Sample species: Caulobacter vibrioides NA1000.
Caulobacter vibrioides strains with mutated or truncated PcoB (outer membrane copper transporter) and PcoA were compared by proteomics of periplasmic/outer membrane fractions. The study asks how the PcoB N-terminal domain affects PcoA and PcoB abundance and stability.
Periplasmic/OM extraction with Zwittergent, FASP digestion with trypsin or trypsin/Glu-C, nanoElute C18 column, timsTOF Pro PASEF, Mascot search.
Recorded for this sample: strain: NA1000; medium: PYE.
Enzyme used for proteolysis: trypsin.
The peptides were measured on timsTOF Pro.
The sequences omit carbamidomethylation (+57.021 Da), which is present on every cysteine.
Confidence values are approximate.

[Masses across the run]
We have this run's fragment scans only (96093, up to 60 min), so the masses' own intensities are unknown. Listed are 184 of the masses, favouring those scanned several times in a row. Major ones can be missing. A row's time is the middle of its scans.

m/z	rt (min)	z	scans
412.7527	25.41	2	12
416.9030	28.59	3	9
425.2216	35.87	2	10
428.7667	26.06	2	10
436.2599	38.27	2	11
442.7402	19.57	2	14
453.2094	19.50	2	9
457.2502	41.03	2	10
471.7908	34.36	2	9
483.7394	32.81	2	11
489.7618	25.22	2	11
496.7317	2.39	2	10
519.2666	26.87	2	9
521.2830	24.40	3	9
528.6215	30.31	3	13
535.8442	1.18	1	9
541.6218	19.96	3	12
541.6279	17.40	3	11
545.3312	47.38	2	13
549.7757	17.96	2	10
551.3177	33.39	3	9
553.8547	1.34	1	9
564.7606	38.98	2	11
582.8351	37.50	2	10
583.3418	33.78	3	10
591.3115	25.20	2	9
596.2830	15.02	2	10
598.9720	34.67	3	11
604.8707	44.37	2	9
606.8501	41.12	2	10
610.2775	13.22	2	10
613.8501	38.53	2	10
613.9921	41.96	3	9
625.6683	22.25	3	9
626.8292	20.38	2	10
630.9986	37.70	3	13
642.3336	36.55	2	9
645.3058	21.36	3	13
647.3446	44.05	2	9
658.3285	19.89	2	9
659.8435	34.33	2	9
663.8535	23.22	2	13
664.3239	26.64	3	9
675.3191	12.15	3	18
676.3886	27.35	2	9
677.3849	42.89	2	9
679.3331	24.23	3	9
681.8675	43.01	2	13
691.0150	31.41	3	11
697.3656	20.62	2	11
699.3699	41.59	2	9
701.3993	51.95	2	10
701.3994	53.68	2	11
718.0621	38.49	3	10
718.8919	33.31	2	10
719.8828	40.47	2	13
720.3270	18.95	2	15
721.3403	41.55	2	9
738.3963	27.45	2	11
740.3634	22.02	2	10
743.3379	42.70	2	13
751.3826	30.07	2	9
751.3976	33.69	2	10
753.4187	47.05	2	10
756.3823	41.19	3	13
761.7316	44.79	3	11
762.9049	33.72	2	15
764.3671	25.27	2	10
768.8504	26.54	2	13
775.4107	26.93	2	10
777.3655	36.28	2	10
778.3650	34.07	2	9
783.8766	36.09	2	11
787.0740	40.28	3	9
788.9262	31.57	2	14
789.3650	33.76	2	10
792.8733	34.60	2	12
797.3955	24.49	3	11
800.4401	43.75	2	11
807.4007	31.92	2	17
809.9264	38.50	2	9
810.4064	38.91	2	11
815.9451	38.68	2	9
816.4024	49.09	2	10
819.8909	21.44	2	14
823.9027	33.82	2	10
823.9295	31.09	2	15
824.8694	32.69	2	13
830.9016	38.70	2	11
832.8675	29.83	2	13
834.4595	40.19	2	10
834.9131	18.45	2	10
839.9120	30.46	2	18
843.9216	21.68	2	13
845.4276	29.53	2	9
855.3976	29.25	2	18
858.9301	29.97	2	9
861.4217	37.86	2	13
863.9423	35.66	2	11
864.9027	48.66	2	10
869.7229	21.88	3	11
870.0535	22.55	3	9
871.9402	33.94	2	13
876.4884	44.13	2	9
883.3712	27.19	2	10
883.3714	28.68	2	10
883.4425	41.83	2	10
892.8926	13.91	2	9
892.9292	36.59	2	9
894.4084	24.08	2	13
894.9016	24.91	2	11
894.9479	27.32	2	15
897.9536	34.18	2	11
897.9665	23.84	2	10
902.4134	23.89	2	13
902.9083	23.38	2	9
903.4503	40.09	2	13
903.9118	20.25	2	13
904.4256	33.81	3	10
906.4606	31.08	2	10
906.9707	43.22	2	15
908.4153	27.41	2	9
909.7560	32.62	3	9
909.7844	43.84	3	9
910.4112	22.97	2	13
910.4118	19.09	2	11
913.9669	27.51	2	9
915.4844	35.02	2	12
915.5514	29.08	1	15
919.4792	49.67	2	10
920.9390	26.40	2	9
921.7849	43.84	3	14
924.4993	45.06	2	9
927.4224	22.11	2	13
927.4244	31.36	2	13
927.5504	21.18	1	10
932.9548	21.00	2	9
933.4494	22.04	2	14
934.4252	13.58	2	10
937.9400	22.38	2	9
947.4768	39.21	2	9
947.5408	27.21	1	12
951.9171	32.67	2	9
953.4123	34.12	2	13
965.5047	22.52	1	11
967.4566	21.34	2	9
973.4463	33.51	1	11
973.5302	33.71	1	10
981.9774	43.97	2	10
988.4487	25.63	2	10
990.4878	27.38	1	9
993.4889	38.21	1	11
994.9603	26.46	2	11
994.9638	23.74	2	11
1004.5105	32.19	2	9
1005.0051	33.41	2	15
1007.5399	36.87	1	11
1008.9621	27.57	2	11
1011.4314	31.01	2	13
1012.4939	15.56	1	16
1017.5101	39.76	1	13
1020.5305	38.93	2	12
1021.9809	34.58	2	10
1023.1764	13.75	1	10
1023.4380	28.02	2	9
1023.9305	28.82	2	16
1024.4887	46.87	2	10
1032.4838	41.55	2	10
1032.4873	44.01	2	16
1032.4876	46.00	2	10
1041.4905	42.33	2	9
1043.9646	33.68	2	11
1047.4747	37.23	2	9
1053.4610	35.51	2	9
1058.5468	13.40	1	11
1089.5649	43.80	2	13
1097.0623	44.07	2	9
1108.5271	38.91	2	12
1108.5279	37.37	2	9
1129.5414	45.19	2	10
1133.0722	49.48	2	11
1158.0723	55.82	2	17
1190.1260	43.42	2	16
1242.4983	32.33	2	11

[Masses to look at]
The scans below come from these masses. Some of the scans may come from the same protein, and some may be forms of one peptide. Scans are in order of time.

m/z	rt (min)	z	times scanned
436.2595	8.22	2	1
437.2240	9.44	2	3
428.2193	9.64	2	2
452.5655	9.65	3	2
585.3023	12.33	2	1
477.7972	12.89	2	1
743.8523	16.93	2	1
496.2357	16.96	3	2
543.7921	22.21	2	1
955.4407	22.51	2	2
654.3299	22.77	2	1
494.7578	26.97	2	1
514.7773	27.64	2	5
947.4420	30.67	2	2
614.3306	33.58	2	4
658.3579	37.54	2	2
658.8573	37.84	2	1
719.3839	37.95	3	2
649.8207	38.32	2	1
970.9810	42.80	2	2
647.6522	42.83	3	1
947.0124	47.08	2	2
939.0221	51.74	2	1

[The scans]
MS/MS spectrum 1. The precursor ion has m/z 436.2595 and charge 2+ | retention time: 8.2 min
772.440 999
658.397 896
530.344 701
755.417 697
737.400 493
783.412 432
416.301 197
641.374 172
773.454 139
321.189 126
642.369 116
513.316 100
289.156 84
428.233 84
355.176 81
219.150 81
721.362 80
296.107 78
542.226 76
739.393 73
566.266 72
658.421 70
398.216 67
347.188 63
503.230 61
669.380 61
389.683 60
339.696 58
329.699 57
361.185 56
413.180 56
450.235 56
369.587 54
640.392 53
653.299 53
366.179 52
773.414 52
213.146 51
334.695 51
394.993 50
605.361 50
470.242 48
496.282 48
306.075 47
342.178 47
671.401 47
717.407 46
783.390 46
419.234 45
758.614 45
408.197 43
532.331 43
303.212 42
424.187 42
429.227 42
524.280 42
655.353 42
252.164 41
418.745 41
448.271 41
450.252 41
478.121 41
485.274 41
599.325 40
Explained peaks: 303.212 = y2, 416.301 = y3, 530.344 = y4, 658.397 = y5, 329.699 = y5^2+, 772.440 = y6, 342.178 = b3, 513.316 = y4-17, 641.374 = y5-17, 321.189 = y5-17^2+, 755.417 = y6-17
Match: VNQNLKR (confidence 0.99)
Source protein: Large ribosomal subunit protein uL14 (rplN, B8H4E4)

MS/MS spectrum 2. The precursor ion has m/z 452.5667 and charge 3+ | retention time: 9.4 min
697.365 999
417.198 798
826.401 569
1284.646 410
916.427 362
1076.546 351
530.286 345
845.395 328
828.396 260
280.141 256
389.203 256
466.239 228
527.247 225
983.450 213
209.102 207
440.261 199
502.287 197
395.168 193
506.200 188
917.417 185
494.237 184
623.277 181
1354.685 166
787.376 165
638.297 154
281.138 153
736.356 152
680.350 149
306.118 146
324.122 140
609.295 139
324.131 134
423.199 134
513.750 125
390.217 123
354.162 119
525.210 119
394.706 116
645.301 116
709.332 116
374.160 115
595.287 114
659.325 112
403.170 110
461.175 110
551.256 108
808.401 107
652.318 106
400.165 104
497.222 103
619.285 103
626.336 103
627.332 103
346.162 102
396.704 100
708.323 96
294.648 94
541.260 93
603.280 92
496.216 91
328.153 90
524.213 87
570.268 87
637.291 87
Explained peaks: 440.261 = y4, 626.336 = y6, 697.365 = y7, 826.401 = y8, 1076.546 = y10, 1284.646 = y12, 209.102 = b2, 280.141 = b3, 417.198 = b4, 530.286 = b5, 659.325 = b6, 787.376 = b8, 916.427 = b9, 527.247 = b10^2+, 609.295 = y6-17, 808.401 = y8-18, 389.203 = a4, 502.287 = a5, 306.118 = internal GEH-18, 324.131 = internal GEH, 346.162 = internal HAH, 395.168 = internal AGEH, 423.199 = internal GEHV
Match: AHAHLEAGEHVGK (confidence 0.99)
Source protein: NAD(P)H quinone oxidoreductase, PIG3 family (CCNA_03402, A0A0H3CBI0)

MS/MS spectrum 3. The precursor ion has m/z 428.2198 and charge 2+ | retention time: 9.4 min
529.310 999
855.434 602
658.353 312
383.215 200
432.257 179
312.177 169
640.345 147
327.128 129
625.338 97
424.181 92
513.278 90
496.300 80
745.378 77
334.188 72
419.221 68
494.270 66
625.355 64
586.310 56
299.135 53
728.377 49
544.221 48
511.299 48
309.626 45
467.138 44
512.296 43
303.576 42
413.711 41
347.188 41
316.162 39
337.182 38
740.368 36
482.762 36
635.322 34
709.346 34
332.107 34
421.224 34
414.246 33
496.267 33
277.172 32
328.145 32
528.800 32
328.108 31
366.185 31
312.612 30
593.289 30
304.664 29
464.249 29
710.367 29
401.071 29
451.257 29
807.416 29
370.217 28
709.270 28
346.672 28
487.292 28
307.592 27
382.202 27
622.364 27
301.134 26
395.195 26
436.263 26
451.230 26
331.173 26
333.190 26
Explained peaks: 333.190 = y3, 432.257 = y4, 529.310 = y5, 658.353 = y6, 327.128 = b3, 424.181 = b4, 316.162 = y3-17, 414.246 = y4-18, 511.299 = y5-18, 640.345 = y6-18, 299.135 = a3, 419.221 = precursor-18^2+, 855.434 = precursor, 395.195 = internal S(-18.01)EPV
Match: QS(-18.01)EPVGTR (confidence 0.65) or QSE(-18.01)PVGTR (confidence 0.05)
Source protein: Large ribosomal subunit protein uL14 (rplN, B8H4E4), if the peptide is right

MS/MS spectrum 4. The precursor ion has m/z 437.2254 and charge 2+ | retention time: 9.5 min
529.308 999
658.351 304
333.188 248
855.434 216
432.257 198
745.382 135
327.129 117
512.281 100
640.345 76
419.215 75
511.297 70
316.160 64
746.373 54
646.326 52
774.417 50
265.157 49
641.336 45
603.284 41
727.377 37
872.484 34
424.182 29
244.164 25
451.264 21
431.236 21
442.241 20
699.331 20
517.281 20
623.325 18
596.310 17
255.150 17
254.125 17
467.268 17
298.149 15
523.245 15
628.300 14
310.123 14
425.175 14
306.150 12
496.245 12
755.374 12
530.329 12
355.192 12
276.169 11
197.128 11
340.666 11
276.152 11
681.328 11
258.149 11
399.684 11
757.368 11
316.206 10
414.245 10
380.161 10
Explained peaks: 276.169 = y2, 333.188 = y3, 432.257 = y4, 529.308 = y5, 265.157 = y5^2+, 658.351 = y6, 745.382 = y7, 699.331 = b7, 316.160 = y3-17, 414.245 = y4-18, 511.297 = y5-18, 512.281 = y5-17, 640.345 = y6-18, 727.377 = y7-18, 327.129 = b3-18, 424.182 = b4-18, 523.245 = b5-18, 681.328 = b7-18, 197.128 = internal PV
Match: QSEPVGTR (confidence 0.99)
Source protein: Large ribosomal subunit protein uL14 (rplN, B8H4E4)

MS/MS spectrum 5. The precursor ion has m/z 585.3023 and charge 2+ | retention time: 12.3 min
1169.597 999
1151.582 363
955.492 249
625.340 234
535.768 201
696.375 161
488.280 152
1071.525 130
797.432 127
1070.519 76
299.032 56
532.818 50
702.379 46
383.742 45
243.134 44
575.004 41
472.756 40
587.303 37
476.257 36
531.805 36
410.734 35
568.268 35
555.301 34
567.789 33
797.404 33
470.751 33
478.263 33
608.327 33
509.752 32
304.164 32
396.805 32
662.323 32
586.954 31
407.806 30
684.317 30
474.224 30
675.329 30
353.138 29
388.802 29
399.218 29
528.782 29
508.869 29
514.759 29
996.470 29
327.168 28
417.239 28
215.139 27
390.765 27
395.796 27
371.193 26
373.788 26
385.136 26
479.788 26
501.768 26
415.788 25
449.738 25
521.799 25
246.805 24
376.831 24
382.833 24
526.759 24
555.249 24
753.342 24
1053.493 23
Explained peaks: 304.164 = y2, 417.239 = y3, 488.280 = y4, 625.340 = y5, 696.375 = y6, 797.432 = y7, 399.218 = y7^2+, 449.738 = y8^2+, 955.492 = y9, 1070.519 = y10, 535.768 = y10^2+, 474.224 = b5, 753.342 = b8, 608.327 = y5-17, 1053.493 = y10-17, 526.759 = y10-18^2+
Match: VDGTTAHAIER (confidence 0.50) or VDGTTAHALER (confidence 0.50)
Source protein: Glycosyltransferase family 99 protein WbsX (CCNA_00669, A0A0H3C4C1)

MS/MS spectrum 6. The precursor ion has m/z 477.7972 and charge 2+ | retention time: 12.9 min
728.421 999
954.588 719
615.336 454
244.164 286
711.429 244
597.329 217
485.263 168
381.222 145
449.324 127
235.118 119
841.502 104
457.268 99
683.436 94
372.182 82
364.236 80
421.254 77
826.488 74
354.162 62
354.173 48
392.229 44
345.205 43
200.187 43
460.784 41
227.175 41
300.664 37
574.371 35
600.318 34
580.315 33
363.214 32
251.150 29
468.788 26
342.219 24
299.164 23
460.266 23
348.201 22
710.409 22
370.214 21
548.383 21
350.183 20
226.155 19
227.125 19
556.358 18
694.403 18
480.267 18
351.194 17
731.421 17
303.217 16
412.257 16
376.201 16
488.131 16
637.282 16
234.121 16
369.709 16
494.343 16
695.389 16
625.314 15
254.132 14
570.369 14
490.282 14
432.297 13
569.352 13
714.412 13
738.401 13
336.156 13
Explained peaks: 457.268 = y4, 728.421 = y7, 841.502 = y8, 227.175 = b2, 710.409 = y7-18, 468.788 = precursor-18^2+, 954.588 = precursor
Match: IISLAPEVL (confidence 0.40)
Source protein: Large ribosomal subunit protein uL14 (rplN, B8H4E4), if the peptide is right

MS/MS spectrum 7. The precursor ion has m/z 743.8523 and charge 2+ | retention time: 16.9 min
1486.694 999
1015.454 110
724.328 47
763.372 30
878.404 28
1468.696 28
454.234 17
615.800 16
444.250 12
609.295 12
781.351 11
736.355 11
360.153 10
Explained peaks: 763.372 = y7, 1015.454 = y9, 609.295 = b6, 724.328 = b7, 781.351 = b8, 878.404 = b9, 454.234 = b5-18, 1486.694 = precursor
Match: GAETLHDGPYAEAR (confidence 0.90)
Source protein: YCII-related domain protein (CCNA_00394, A0A0H3C3I1)

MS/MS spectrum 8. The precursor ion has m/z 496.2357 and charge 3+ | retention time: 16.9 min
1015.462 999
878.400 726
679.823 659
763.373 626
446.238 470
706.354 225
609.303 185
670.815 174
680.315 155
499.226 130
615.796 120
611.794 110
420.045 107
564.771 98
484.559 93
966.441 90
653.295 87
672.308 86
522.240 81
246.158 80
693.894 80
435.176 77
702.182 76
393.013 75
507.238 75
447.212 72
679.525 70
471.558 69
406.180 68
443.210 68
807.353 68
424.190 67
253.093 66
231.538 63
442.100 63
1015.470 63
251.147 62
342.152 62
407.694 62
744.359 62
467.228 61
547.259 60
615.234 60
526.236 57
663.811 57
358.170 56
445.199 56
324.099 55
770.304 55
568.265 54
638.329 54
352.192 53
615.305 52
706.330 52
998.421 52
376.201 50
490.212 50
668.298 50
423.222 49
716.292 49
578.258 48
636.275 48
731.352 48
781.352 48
The same neutral mass as scan 7, in a different charge state and at about the same time. The peaks in common include scan 7's b6, b8, b9, y7 and y9.
Explained peaks: 246.158 = y2, 446.238 = y4, 706.354 = y6, 763.373 = y7, 1015.462 = y9, 564.771 = y10^2+, 615.305 = y11^2+, 679.823 = y12^2+, 609.303 = b6, 781.352 = b8, 878.400 = b9, 358.170 = y3-17, 998.421 = y9-17, 499.226 = y9-18^2+, 670.815 = y12-18^2+, 706.330 = y13-18^2+, 253.093 = internal HD, 467.228 = internal TLHD
Match: GAETLHDGPYAEAR (confidence 0.99)
Source protein: YCII-related domain protein (CCNA_00394, A0A0H3C3I1)

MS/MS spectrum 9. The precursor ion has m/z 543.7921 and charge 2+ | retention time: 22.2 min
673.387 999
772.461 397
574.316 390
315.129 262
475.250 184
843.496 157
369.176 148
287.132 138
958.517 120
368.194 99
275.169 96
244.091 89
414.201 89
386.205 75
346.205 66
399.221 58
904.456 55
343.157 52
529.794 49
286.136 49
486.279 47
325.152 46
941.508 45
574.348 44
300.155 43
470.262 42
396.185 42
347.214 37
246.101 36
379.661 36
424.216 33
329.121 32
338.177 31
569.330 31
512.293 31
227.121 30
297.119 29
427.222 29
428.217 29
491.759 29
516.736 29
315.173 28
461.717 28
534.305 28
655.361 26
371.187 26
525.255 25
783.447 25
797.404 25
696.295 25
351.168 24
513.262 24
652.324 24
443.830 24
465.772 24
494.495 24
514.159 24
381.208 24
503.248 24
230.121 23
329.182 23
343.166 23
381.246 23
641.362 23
Explained peaks: 275.169 = y3, 346.205 = y4, 475.250 = y5, 574.316 = y6, 673.387 = y7, 772.461 = y8, 843.496 = y9, 958.517 = y10, 244.091 = b3, 315.129 = b4, 414.201 = b5, 513.262 = b6, 329.182 = y4-17, 941.508 = y10-17, 297.119 = b4-18, 396.185 = b5-18, 287.132 = a4, 386.205 = a5, 300.155 = internal VEA, 399.221 = internal VVEA
Match: GADAVVVEAAGK (confidence 0.99)
Source protein: Sensor protein DivL (divL, Q9RQQ9)

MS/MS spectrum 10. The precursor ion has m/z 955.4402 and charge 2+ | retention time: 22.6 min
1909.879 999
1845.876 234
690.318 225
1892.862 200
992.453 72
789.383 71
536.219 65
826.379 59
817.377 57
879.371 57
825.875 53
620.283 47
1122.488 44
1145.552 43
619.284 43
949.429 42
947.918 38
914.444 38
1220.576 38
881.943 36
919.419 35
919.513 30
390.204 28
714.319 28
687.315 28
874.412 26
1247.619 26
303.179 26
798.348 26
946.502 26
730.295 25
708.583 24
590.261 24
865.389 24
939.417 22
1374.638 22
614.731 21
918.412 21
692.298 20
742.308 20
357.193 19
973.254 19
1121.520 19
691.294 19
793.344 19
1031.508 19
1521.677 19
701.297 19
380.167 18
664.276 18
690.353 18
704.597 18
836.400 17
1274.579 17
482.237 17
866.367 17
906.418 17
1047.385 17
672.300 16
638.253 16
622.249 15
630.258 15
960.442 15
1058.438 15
Explained peaks: 303.179 = y3, 390.204 = y4, 619.284 = y6, 690.318 = y7, 789.383 = y8, 918.412 = y9, 1031.508 = y10, 1145.552 = y11, 1374.638 = y13, 1521.677 = y14, 536.219 = b4, 664.276 = b5, 879.371 = b7, 992.453 = b8, 1220.576 = b10, 672.300 = y7-18, 1274.579 = b11-17, 1909.879 = precursor
Match: M(+15.99)IQM(+15.99)QTNLEVADNSGAR (confidence 0.99)
Source protein: Large ribosomal subunit protein uL14 (rplN, B8H4E4)

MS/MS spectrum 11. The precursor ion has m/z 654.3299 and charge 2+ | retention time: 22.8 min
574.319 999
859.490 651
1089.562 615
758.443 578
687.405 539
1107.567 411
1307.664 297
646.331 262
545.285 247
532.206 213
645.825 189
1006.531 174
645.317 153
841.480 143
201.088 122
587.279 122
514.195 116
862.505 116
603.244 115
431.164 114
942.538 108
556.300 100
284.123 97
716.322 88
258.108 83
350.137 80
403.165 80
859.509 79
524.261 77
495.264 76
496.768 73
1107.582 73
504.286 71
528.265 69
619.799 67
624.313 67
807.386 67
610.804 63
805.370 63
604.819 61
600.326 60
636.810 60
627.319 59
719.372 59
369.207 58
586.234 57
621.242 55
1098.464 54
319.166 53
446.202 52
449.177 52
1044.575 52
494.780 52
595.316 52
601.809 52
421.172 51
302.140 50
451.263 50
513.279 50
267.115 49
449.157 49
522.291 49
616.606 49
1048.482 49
Explained peaks: 574.319 = y6, 687.405 = y7, 758.443 = y8, 859.490 = y9, 1006.531 = y10, 1107.567 = y11, 201.088 = b2, 302.140 = b3, 449.177 = b4, 805.370 = b8, 556.300 = y6-18, 841.480 = y9-18, 1089.562 = y11-18, 545.285 = y11-18^2+, 284.123 = b3-18, 431.164 = b4-18, 532.206 = b5-18, 603.244 = b6-18, 716.322 = b7-18, 645.317 = precursor-18^2+, 645.825 = precursor-17^2+, 350.137 = internal TM(+15.99)T, 646.331 = precursor-17^2+ 13C
Match: AETM(+15.99)TAIAIEGGK (confidence 0.99)
Source protein: NAD(P)H quinone oxidoreductase, PIG3 family (CCNA_03402, A0A0H3CBI0)

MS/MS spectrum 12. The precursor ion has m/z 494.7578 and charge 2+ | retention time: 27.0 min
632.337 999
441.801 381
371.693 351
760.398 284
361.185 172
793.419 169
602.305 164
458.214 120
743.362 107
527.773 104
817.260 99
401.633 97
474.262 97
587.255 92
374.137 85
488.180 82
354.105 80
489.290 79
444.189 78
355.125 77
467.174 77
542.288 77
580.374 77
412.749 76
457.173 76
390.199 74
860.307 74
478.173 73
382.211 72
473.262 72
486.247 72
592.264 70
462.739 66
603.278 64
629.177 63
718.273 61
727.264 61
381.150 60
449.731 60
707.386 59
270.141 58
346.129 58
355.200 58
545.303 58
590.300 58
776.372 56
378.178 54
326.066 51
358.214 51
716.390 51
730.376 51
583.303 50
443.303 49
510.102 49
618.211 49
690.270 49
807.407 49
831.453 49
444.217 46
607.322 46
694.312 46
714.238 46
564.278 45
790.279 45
Explained peaks: 361.185 = y3, 474.262 = y4, 545.303 = y5, 632.337 = y6, 760.398 = y7, 444.217 = b4, 743.362 = y7-17, 371.693 = y7-18^2+, 486.247 = precursor-17^2+
Match: DLQSALADR (confidence 0.99)
Source protein: Sensor protein DivL (divL, Q9RQQ9)

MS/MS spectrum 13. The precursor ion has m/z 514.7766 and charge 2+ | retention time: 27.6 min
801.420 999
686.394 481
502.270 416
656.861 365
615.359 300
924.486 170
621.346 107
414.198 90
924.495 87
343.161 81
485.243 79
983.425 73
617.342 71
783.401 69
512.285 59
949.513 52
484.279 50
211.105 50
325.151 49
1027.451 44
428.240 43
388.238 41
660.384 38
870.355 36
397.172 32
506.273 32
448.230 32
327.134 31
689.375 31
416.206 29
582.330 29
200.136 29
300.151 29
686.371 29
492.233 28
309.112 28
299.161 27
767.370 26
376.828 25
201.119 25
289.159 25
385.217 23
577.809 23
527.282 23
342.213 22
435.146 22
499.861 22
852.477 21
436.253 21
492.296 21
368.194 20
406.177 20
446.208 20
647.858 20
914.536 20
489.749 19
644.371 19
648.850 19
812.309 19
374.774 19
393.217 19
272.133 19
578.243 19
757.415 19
Explained peaks: 289.159 = y3, 502.270 = y5, 615.359 = y6, 686.394 = y7, 801.420 = y8, 343.161 = b3, 414.198 = b4, 527.282 = b5, 272.133 = y3-17, 485.243 = y5-17, 211.105 = b2-17, 325.151 = b3-18, 397.172 = b4-17
Match: NLDALNVGGR (confidence 0.99)
Source protein: NAD(P)H quinone oxidoreductase, PIG3 family (CCNA_03402, A0A0H3CBI0)

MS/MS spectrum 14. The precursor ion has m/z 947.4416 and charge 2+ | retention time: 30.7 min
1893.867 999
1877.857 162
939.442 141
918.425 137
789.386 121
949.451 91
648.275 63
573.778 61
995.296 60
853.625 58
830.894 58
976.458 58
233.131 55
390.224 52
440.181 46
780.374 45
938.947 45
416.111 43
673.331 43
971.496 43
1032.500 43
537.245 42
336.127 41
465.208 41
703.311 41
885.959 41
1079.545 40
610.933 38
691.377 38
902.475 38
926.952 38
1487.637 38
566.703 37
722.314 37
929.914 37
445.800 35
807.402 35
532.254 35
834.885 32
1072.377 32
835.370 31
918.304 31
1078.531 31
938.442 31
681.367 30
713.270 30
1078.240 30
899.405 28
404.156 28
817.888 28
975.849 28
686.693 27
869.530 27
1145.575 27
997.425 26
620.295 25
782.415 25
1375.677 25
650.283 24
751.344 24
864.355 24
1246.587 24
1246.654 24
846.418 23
Relative to scan 10, the neutral mass is about 16.00 Da lighter. Shared peaks include that scan's y8, y9 and y11. Moved by the same mass: that scan's b5 to 648.275, b8 to 976.458.
Explained peaks: 789.386 = y8, 918.425 = y9, 1145.575 = y11, 1246.587 = y12, 648.275 = b5, 976.458 = b8, 1487.637 = b13-17, 938.442 = precursor-18^2+, 938.947 = precursor-17^2+, 1893.867 = precursor
Match: MIQM(+15.99)QTNLEVADNSGAR (confidence 0.75) or M(+15.99)IQMQTNLEVADNSGAR (confidence 0.15)
Source protein: Large ribosomal subunit protein uL14 (rplN, B8H4E4)

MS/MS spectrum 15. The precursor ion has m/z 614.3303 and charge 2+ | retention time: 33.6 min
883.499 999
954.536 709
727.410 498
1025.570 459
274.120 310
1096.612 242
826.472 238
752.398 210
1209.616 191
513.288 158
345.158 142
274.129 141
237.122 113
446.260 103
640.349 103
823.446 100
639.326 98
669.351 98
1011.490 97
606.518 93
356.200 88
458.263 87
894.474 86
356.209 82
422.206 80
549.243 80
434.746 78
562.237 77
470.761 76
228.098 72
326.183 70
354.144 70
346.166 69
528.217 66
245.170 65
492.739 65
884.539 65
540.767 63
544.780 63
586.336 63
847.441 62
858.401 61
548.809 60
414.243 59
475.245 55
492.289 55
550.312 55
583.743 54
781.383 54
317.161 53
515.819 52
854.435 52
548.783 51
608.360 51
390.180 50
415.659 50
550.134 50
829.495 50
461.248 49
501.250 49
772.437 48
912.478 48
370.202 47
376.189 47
Explained peaks: 727.410 = y6, 826.472 = y7, 883.499 = y8, 954.536 = y9, 1025.570 = y10, 513.288 = y10^2+, 1096.612 = y11, 548.809 = y11^2+, 274.120 = b3, 345.158 = b4, 501.250 = b6, 548.783 = b11^2+
Match: MAAAGVNRPDLL (confidence 0.99)
Source protein: NAD(P)H quinone oxidoreductase, PIG3 family (CCNA_03402, A0A0H3CBI0)

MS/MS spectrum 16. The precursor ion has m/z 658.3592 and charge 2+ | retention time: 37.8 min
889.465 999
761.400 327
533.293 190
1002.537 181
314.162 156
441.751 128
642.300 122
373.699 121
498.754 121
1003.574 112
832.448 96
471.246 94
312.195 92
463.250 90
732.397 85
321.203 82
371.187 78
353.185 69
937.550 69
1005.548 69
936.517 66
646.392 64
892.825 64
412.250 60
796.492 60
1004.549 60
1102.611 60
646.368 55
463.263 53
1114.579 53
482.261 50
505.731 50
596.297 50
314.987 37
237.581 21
Explained peaks: 533.293 = y5, 646.368 = y6, 761.400 = y7, 832.448 = y8, 889.465 = y9, 1002.537 = y10, 1114.579 = y11-17
Match: ALELGADIAVDTK (confidence 0.99)
Source protein: NAD(P)H quinone oxidoreductase, PIG3 family (CCNA_03402, A0A0H3CBI0)

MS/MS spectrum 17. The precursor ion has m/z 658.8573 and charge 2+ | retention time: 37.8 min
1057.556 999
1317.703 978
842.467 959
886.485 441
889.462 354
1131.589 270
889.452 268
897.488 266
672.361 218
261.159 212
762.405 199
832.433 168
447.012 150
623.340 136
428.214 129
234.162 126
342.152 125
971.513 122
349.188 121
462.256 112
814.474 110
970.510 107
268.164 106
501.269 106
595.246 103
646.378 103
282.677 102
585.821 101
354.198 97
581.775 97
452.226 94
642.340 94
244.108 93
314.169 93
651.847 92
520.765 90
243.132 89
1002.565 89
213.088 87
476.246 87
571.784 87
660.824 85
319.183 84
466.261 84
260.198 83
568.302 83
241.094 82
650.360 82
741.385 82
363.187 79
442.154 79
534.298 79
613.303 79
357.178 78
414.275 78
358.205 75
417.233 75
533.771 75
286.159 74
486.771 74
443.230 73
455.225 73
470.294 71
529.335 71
Explained peaks: 363.187 = y3, 462.256 = y4, 646.378 = y6, 832.433 = y8, 889.462 = y9, 1131.589 = y11, 314.169 = b3, 466.261 = b5-18
Match: ALELGADIAVDTK via the M+1 peak (confidence 0.90)
Source protein: NAD(P)H quinone oxidoreductase, PIG3 family (CCNA_03402, A0A0H3CBI0)

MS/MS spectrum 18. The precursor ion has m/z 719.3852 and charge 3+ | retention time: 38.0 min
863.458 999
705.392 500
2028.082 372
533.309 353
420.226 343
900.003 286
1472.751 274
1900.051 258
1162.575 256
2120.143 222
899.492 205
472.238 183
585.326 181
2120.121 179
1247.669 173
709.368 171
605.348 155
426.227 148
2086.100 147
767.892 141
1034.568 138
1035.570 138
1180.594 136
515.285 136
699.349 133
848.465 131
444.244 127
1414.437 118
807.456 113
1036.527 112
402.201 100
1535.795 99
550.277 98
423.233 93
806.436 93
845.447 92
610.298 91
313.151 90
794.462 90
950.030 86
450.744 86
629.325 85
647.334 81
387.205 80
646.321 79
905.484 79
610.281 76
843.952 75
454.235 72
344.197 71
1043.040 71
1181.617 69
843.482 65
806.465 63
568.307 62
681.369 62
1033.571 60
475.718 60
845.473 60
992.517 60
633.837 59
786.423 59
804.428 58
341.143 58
Explained peaks: 420.226 = y4, 533.309 = y5, 705.392 = y7, 806.436 = y8, 863.458 = y9, 1033.571 = y11, 1472.751 = y16, 786.423 = y17^2+, 899.492 = y19^2+, 950.030 = y20^2+, 2028.082 = y21, 1043.040 = y22^2+, 472.238 = b5, 585.326 = b6, 1036.527 = b11, 1180.594 = b13, 647.334 = b14^2+, 344.197 = y7-18^2+, 845.447 = y9-18, 423.233 = y9-18^2+, 341.143 = b4-18, 454.235 = b5-18, 1162.575 = b13-18, 767.892 = b17-18^2+, 444.244 = a5, 387.205 = internal AIAM
Match: AGETLLVHGGTSGIGTTAIAMAK (confidence 0.99)
Source protein: NAD(P)H quinone oxidoreductase, PIG3 family (CCNA_03402, A0A0H3CBI0)

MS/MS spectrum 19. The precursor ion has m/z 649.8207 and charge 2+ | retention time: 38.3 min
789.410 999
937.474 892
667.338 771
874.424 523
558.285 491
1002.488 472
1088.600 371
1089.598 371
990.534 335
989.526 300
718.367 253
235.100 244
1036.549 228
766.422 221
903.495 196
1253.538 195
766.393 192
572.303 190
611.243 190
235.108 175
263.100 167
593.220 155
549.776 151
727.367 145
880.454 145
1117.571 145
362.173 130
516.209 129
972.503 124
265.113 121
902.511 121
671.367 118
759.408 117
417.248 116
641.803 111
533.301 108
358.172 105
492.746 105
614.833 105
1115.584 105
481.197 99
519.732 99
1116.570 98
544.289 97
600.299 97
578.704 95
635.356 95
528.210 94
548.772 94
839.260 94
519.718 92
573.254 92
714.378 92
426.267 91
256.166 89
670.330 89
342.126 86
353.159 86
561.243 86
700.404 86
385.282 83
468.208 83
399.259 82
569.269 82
Explained peaks: 417.248 = y3, 667.338 = y5, 766.422 = y6, 880.454 = y7, 937.474 = y8, 1036.549 = y9, 263.100 = b2, 362.173 = b3, 516.209 = b5-17, 235.108 = a2, 358.172 = internal GNVS
Match: DFVGNVSYELR (confidence 0.99)
Source protein: Sensor protein DivL (divL, Q9RQQ9)

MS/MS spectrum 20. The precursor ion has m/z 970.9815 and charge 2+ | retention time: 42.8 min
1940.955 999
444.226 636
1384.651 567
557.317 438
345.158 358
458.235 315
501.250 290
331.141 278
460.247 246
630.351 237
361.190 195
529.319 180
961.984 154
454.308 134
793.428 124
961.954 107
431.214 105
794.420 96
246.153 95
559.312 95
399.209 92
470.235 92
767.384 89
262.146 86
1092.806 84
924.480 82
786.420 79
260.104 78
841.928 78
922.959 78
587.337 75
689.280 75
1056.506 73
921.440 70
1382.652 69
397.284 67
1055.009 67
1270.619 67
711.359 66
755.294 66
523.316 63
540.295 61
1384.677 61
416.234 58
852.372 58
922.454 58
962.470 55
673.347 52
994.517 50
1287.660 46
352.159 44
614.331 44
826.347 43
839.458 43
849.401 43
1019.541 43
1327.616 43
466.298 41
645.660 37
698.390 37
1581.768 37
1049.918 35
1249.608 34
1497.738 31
Explained peaks: 246.153 = y2, 361.190 = y3, 460.247 = y4, 559.312 = y5, 630.351 = y6, 793.428 = y7, 922.454 = y8, 1270.619 = y12, 1327.616 = y13, 1384.651 = y14, 1497.738 = y15, 921.440 = y18^2+, 260.104 = b2, 331.141 = b3, 444.226 = b4, 557.317 = b5, 614.331 = b6, 1382.652 = b14, 767.384 = b9-18, 416.234 = a4, 961.984 = precursor-18^2+, 962.470 = precursor-17^2+, 1940.955 = precursor, 345.158 = internal CAL
Match: VCALLGGGGYAEYAVVDAR (confidence 0.99)
Source protein: NAD(P)H quinone oxidoreductase, PIG3 family (CCNA_03402, A0A0H3CBI0)

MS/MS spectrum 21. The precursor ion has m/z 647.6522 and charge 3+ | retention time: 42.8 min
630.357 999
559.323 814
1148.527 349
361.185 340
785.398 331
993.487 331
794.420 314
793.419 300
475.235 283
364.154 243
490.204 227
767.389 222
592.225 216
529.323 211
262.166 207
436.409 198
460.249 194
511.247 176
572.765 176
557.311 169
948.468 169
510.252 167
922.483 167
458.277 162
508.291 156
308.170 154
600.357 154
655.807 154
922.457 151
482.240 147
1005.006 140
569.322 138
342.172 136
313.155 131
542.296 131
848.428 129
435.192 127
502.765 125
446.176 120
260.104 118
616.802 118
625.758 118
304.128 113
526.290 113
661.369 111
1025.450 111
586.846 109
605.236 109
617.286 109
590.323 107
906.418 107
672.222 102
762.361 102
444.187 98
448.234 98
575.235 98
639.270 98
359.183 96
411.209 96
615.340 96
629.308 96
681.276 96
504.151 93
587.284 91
Same neutral mass as scan 20, in a different charge state and at about the same time. The peaks in common include scan 20's b2, b5, y3, y4, y5, y6, y7 and y8.
Explained peaks: 361.185 = y3, 460.249 = y4, 559.323 = y5, 630.357 = y6, 793.419 = y7, 922.457 = y8, 993.487 = y9, 260.104 = b2, 557.311 = b5, 785.398 = b9, 948.468 = b10, 1148.527 = b12, 542.296 = y5-17, 655.807 = y13-17^2+, 767.389 = b9-18
Match: VCALLGGGGYAEYAVVDAR (confidence 0.99)
Source protein: NAD(P)H quinone oxidoreductase, PIG3 family (CCNA_03402, A0A0H3CBI0)

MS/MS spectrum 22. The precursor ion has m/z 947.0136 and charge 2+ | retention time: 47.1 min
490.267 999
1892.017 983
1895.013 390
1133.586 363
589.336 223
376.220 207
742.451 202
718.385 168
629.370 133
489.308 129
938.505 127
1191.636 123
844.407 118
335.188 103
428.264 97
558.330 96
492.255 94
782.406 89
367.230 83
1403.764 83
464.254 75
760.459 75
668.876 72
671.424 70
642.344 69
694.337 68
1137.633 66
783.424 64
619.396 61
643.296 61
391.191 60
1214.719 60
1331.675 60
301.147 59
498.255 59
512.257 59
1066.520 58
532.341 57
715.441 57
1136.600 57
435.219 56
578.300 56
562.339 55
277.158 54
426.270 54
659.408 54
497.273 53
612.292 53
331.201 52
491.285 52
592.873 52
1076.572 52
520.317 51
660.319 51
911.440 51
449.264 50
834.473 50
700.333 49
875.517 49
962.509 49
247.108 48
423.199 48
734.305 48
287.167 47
Explained peaks: 490.267 = y4, 589.336 = y5, 718.385 = y6, 1076.572 = y10, 1133.586 = y11, 376.220 = b3, 489.308 = b4, 760.459 = b7, 1403.764 = b14, 426.270 = y4-64, 629.370 = b6-18, 742.451 = b7-18, 938.505 = precursor-17^2+
Match: IVYIASLGGSTLEVPVM(+15.99)K (confidence 0.90)
Source protein: NAD(P)H quinone oxidoreductase, PIG3 family (CCNA_03402, A0A0H3CBI0)

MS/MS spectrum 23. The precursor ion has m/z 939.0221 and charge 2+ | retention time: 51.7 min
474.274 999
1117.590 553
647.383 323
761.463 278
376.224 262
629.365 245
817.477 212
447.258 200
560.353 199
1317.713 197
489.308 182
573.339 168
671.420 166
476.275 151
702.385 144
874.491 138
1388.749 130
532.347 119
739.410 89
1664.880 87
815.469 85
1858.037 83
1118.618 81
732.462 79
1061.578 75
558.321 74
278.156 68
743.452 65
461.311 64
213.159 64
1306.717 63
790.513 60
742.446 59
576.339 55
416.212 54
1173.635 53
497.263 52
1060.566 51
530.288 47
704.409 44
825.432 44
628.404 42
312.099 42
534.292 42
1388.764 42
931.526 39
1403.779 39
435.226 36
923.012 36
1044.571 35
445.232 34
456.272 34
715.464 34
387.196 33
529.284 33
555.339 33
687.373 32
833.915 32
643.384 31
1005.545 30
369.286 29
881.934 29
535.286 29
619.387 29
Against scan 22, the neutral mass is about 15.98 Da lighter. The peaks in common include scan 22's b3, b4 and b14. Moved by the same mass: scan 22's y4 to 474.274, y5 to 573.339, y6 to 702.385, y10 to 1060.566, y11 to 1117.590.
Explained peaks: 278.156 = y2, 474.274 = y4, 573.339 = y5, 702.385 = y6, 815.469 = y7, 1060.566 = y10, 1117.590 = y11, 1317.713 = y13, 1388.749 = y14, 1664.880 = y16, 213.159 = b2, 376.224 = b3, 489.308 = b4, 560.353 = b5, 647.383 = b6, 817.477 = b8, 874.491 = b9, 1403.779 = b14, 629.365 = b6-18, 742.446 = b7-18, 1044.571 = b11-18, 461.311 = a4, 532.347 = a5, 435.226 = internal YIAS, 447.258 = internal VYIA
Match: IVYIASLGGSTLEVPVMK (confidence 0.99)
Source protein: NAD(P)H quinone oxidoreductase, PIG3 family (CCNA_03402, A0A0H3CBI0)

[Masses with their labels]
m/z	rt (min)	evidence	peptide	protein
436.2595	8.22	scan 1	VNQNLKR	rplN
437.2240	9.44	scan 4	QSEPVGTR	rplN
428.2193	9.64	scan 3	QS(-18.01)EPVGTR (uncertain)	rplN, if the peptide is right
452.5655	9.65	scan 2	AHAHLEAGEHVGK	NAD(P)H quinone oxidoreductase, PIG3 family (A0A0H3CBI0)
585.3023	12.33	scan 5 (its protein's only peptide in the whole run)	VDGTTAHAIER (I or L uncertain)	Glycosyltransferase family 99 protein WbsX (A0A0H3C4C1) (rests on one peptide)
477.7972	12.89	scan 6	IISLAPEVL (only a guess)	rplN, if the peptide is right
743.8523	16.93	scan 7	GAETLHDGPYAEAR	YCII-related domain protein (A0A0H3C3I1)
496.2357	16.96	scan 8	GAETLHDGPYAEAR	YCII-related domain protein (A0A0H3C3I1)
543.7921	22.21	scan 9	GADAVVVEAAGK	divL
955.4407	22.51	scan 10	M(+15.99)IQM(+15.99)QTNLEVADNSGAR	rplN
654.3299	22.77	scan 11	AETM(+15.99)TAIAIEGGK	NAD(P)H quinone oxidoreductase, PIG3 family (A0A0H3CBI0)
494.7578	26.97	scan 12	DLQSALADR	divL
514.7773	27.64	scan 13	NLDALNVGGR	NAD(P)H quinone oxidoreductase, PIG3 family (A0A0H3CBI0)
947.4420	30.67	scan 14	MIQM(+15.99)QTNLEVADNSGAR (site uncertain)	rplN
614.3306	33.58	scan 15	MAAAGVNRPDLL	NAD(P)H quinone oxidoreductase, PIG3 family (A0A0H3CBI0)
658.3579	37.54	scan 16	ALELGADIAVDTK	NAD(P)H quinone oxidoreductase, PIG3 family (A0A0H3CBI0)
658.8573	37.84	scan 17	ALELGADIAVDTK via the M+1 peak	NAD(P)H quinone oxidoreductase, PIG3 family (A0A0H3CBI0)
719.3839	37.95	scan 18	AGETLLVHGGTSGIGTTAIAMAK	NAD(P)H quinone oxidoreductase, PIG3 family (A0A0H3CBI0)
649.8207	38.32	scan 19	DFVGNVSYELR	divL
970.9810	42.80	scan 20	VCALLGGGGYAEYAVVDAR	NAD(P)H quinone oxidoreductase, PIG3 family (A0A0H3CBI0)
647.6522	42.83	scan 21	VCALLGGGGYAEYAVVDAR	NAD(P)H quinone oxidoreductase, PIG3 family (A0A0H3CBI0)
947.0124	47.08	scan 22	IVYIASLGGSTLEVPVM(+15.99)K	NAD(P)H quinone oxidoreductase, PIG3 family (A0A0H3CBI0)
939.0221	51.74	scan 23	IVYIASLGGSTLEVPVMK	NAD(P)H quinone oxidoreductase, PIG3 family (A0A0H3CBI0)

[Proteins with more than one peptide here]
- Scans 1, 4, 10 and 14: 3 peptides of Large ribosomal subunit protein uL14 (rplN, B8H4E4). These scans cover residues 1-17, 65-71 and 90-97 of its 122 residues. Scans 3 and 6 may belong here too.
- Scans 2, 11, 13, 15, 16, 17, 18, 20, 21, 22 and 23: 8 peptides of NAD(P)H quinone oxidoreductase, PIG3 family (CCNA_03402, A0A0H3CBI0). These scans cover residues 2-14, 39-50, 87-105, 141-163, 182-194, 223-250 and 307-319 of its 324 residues.
- Scans 9, 12 and 19: 3 peptides of Sensor protein DivL (divL, Q9RQQ9). These scans cover residues 212-223, 522-530 and 543-553 of its 769 residues.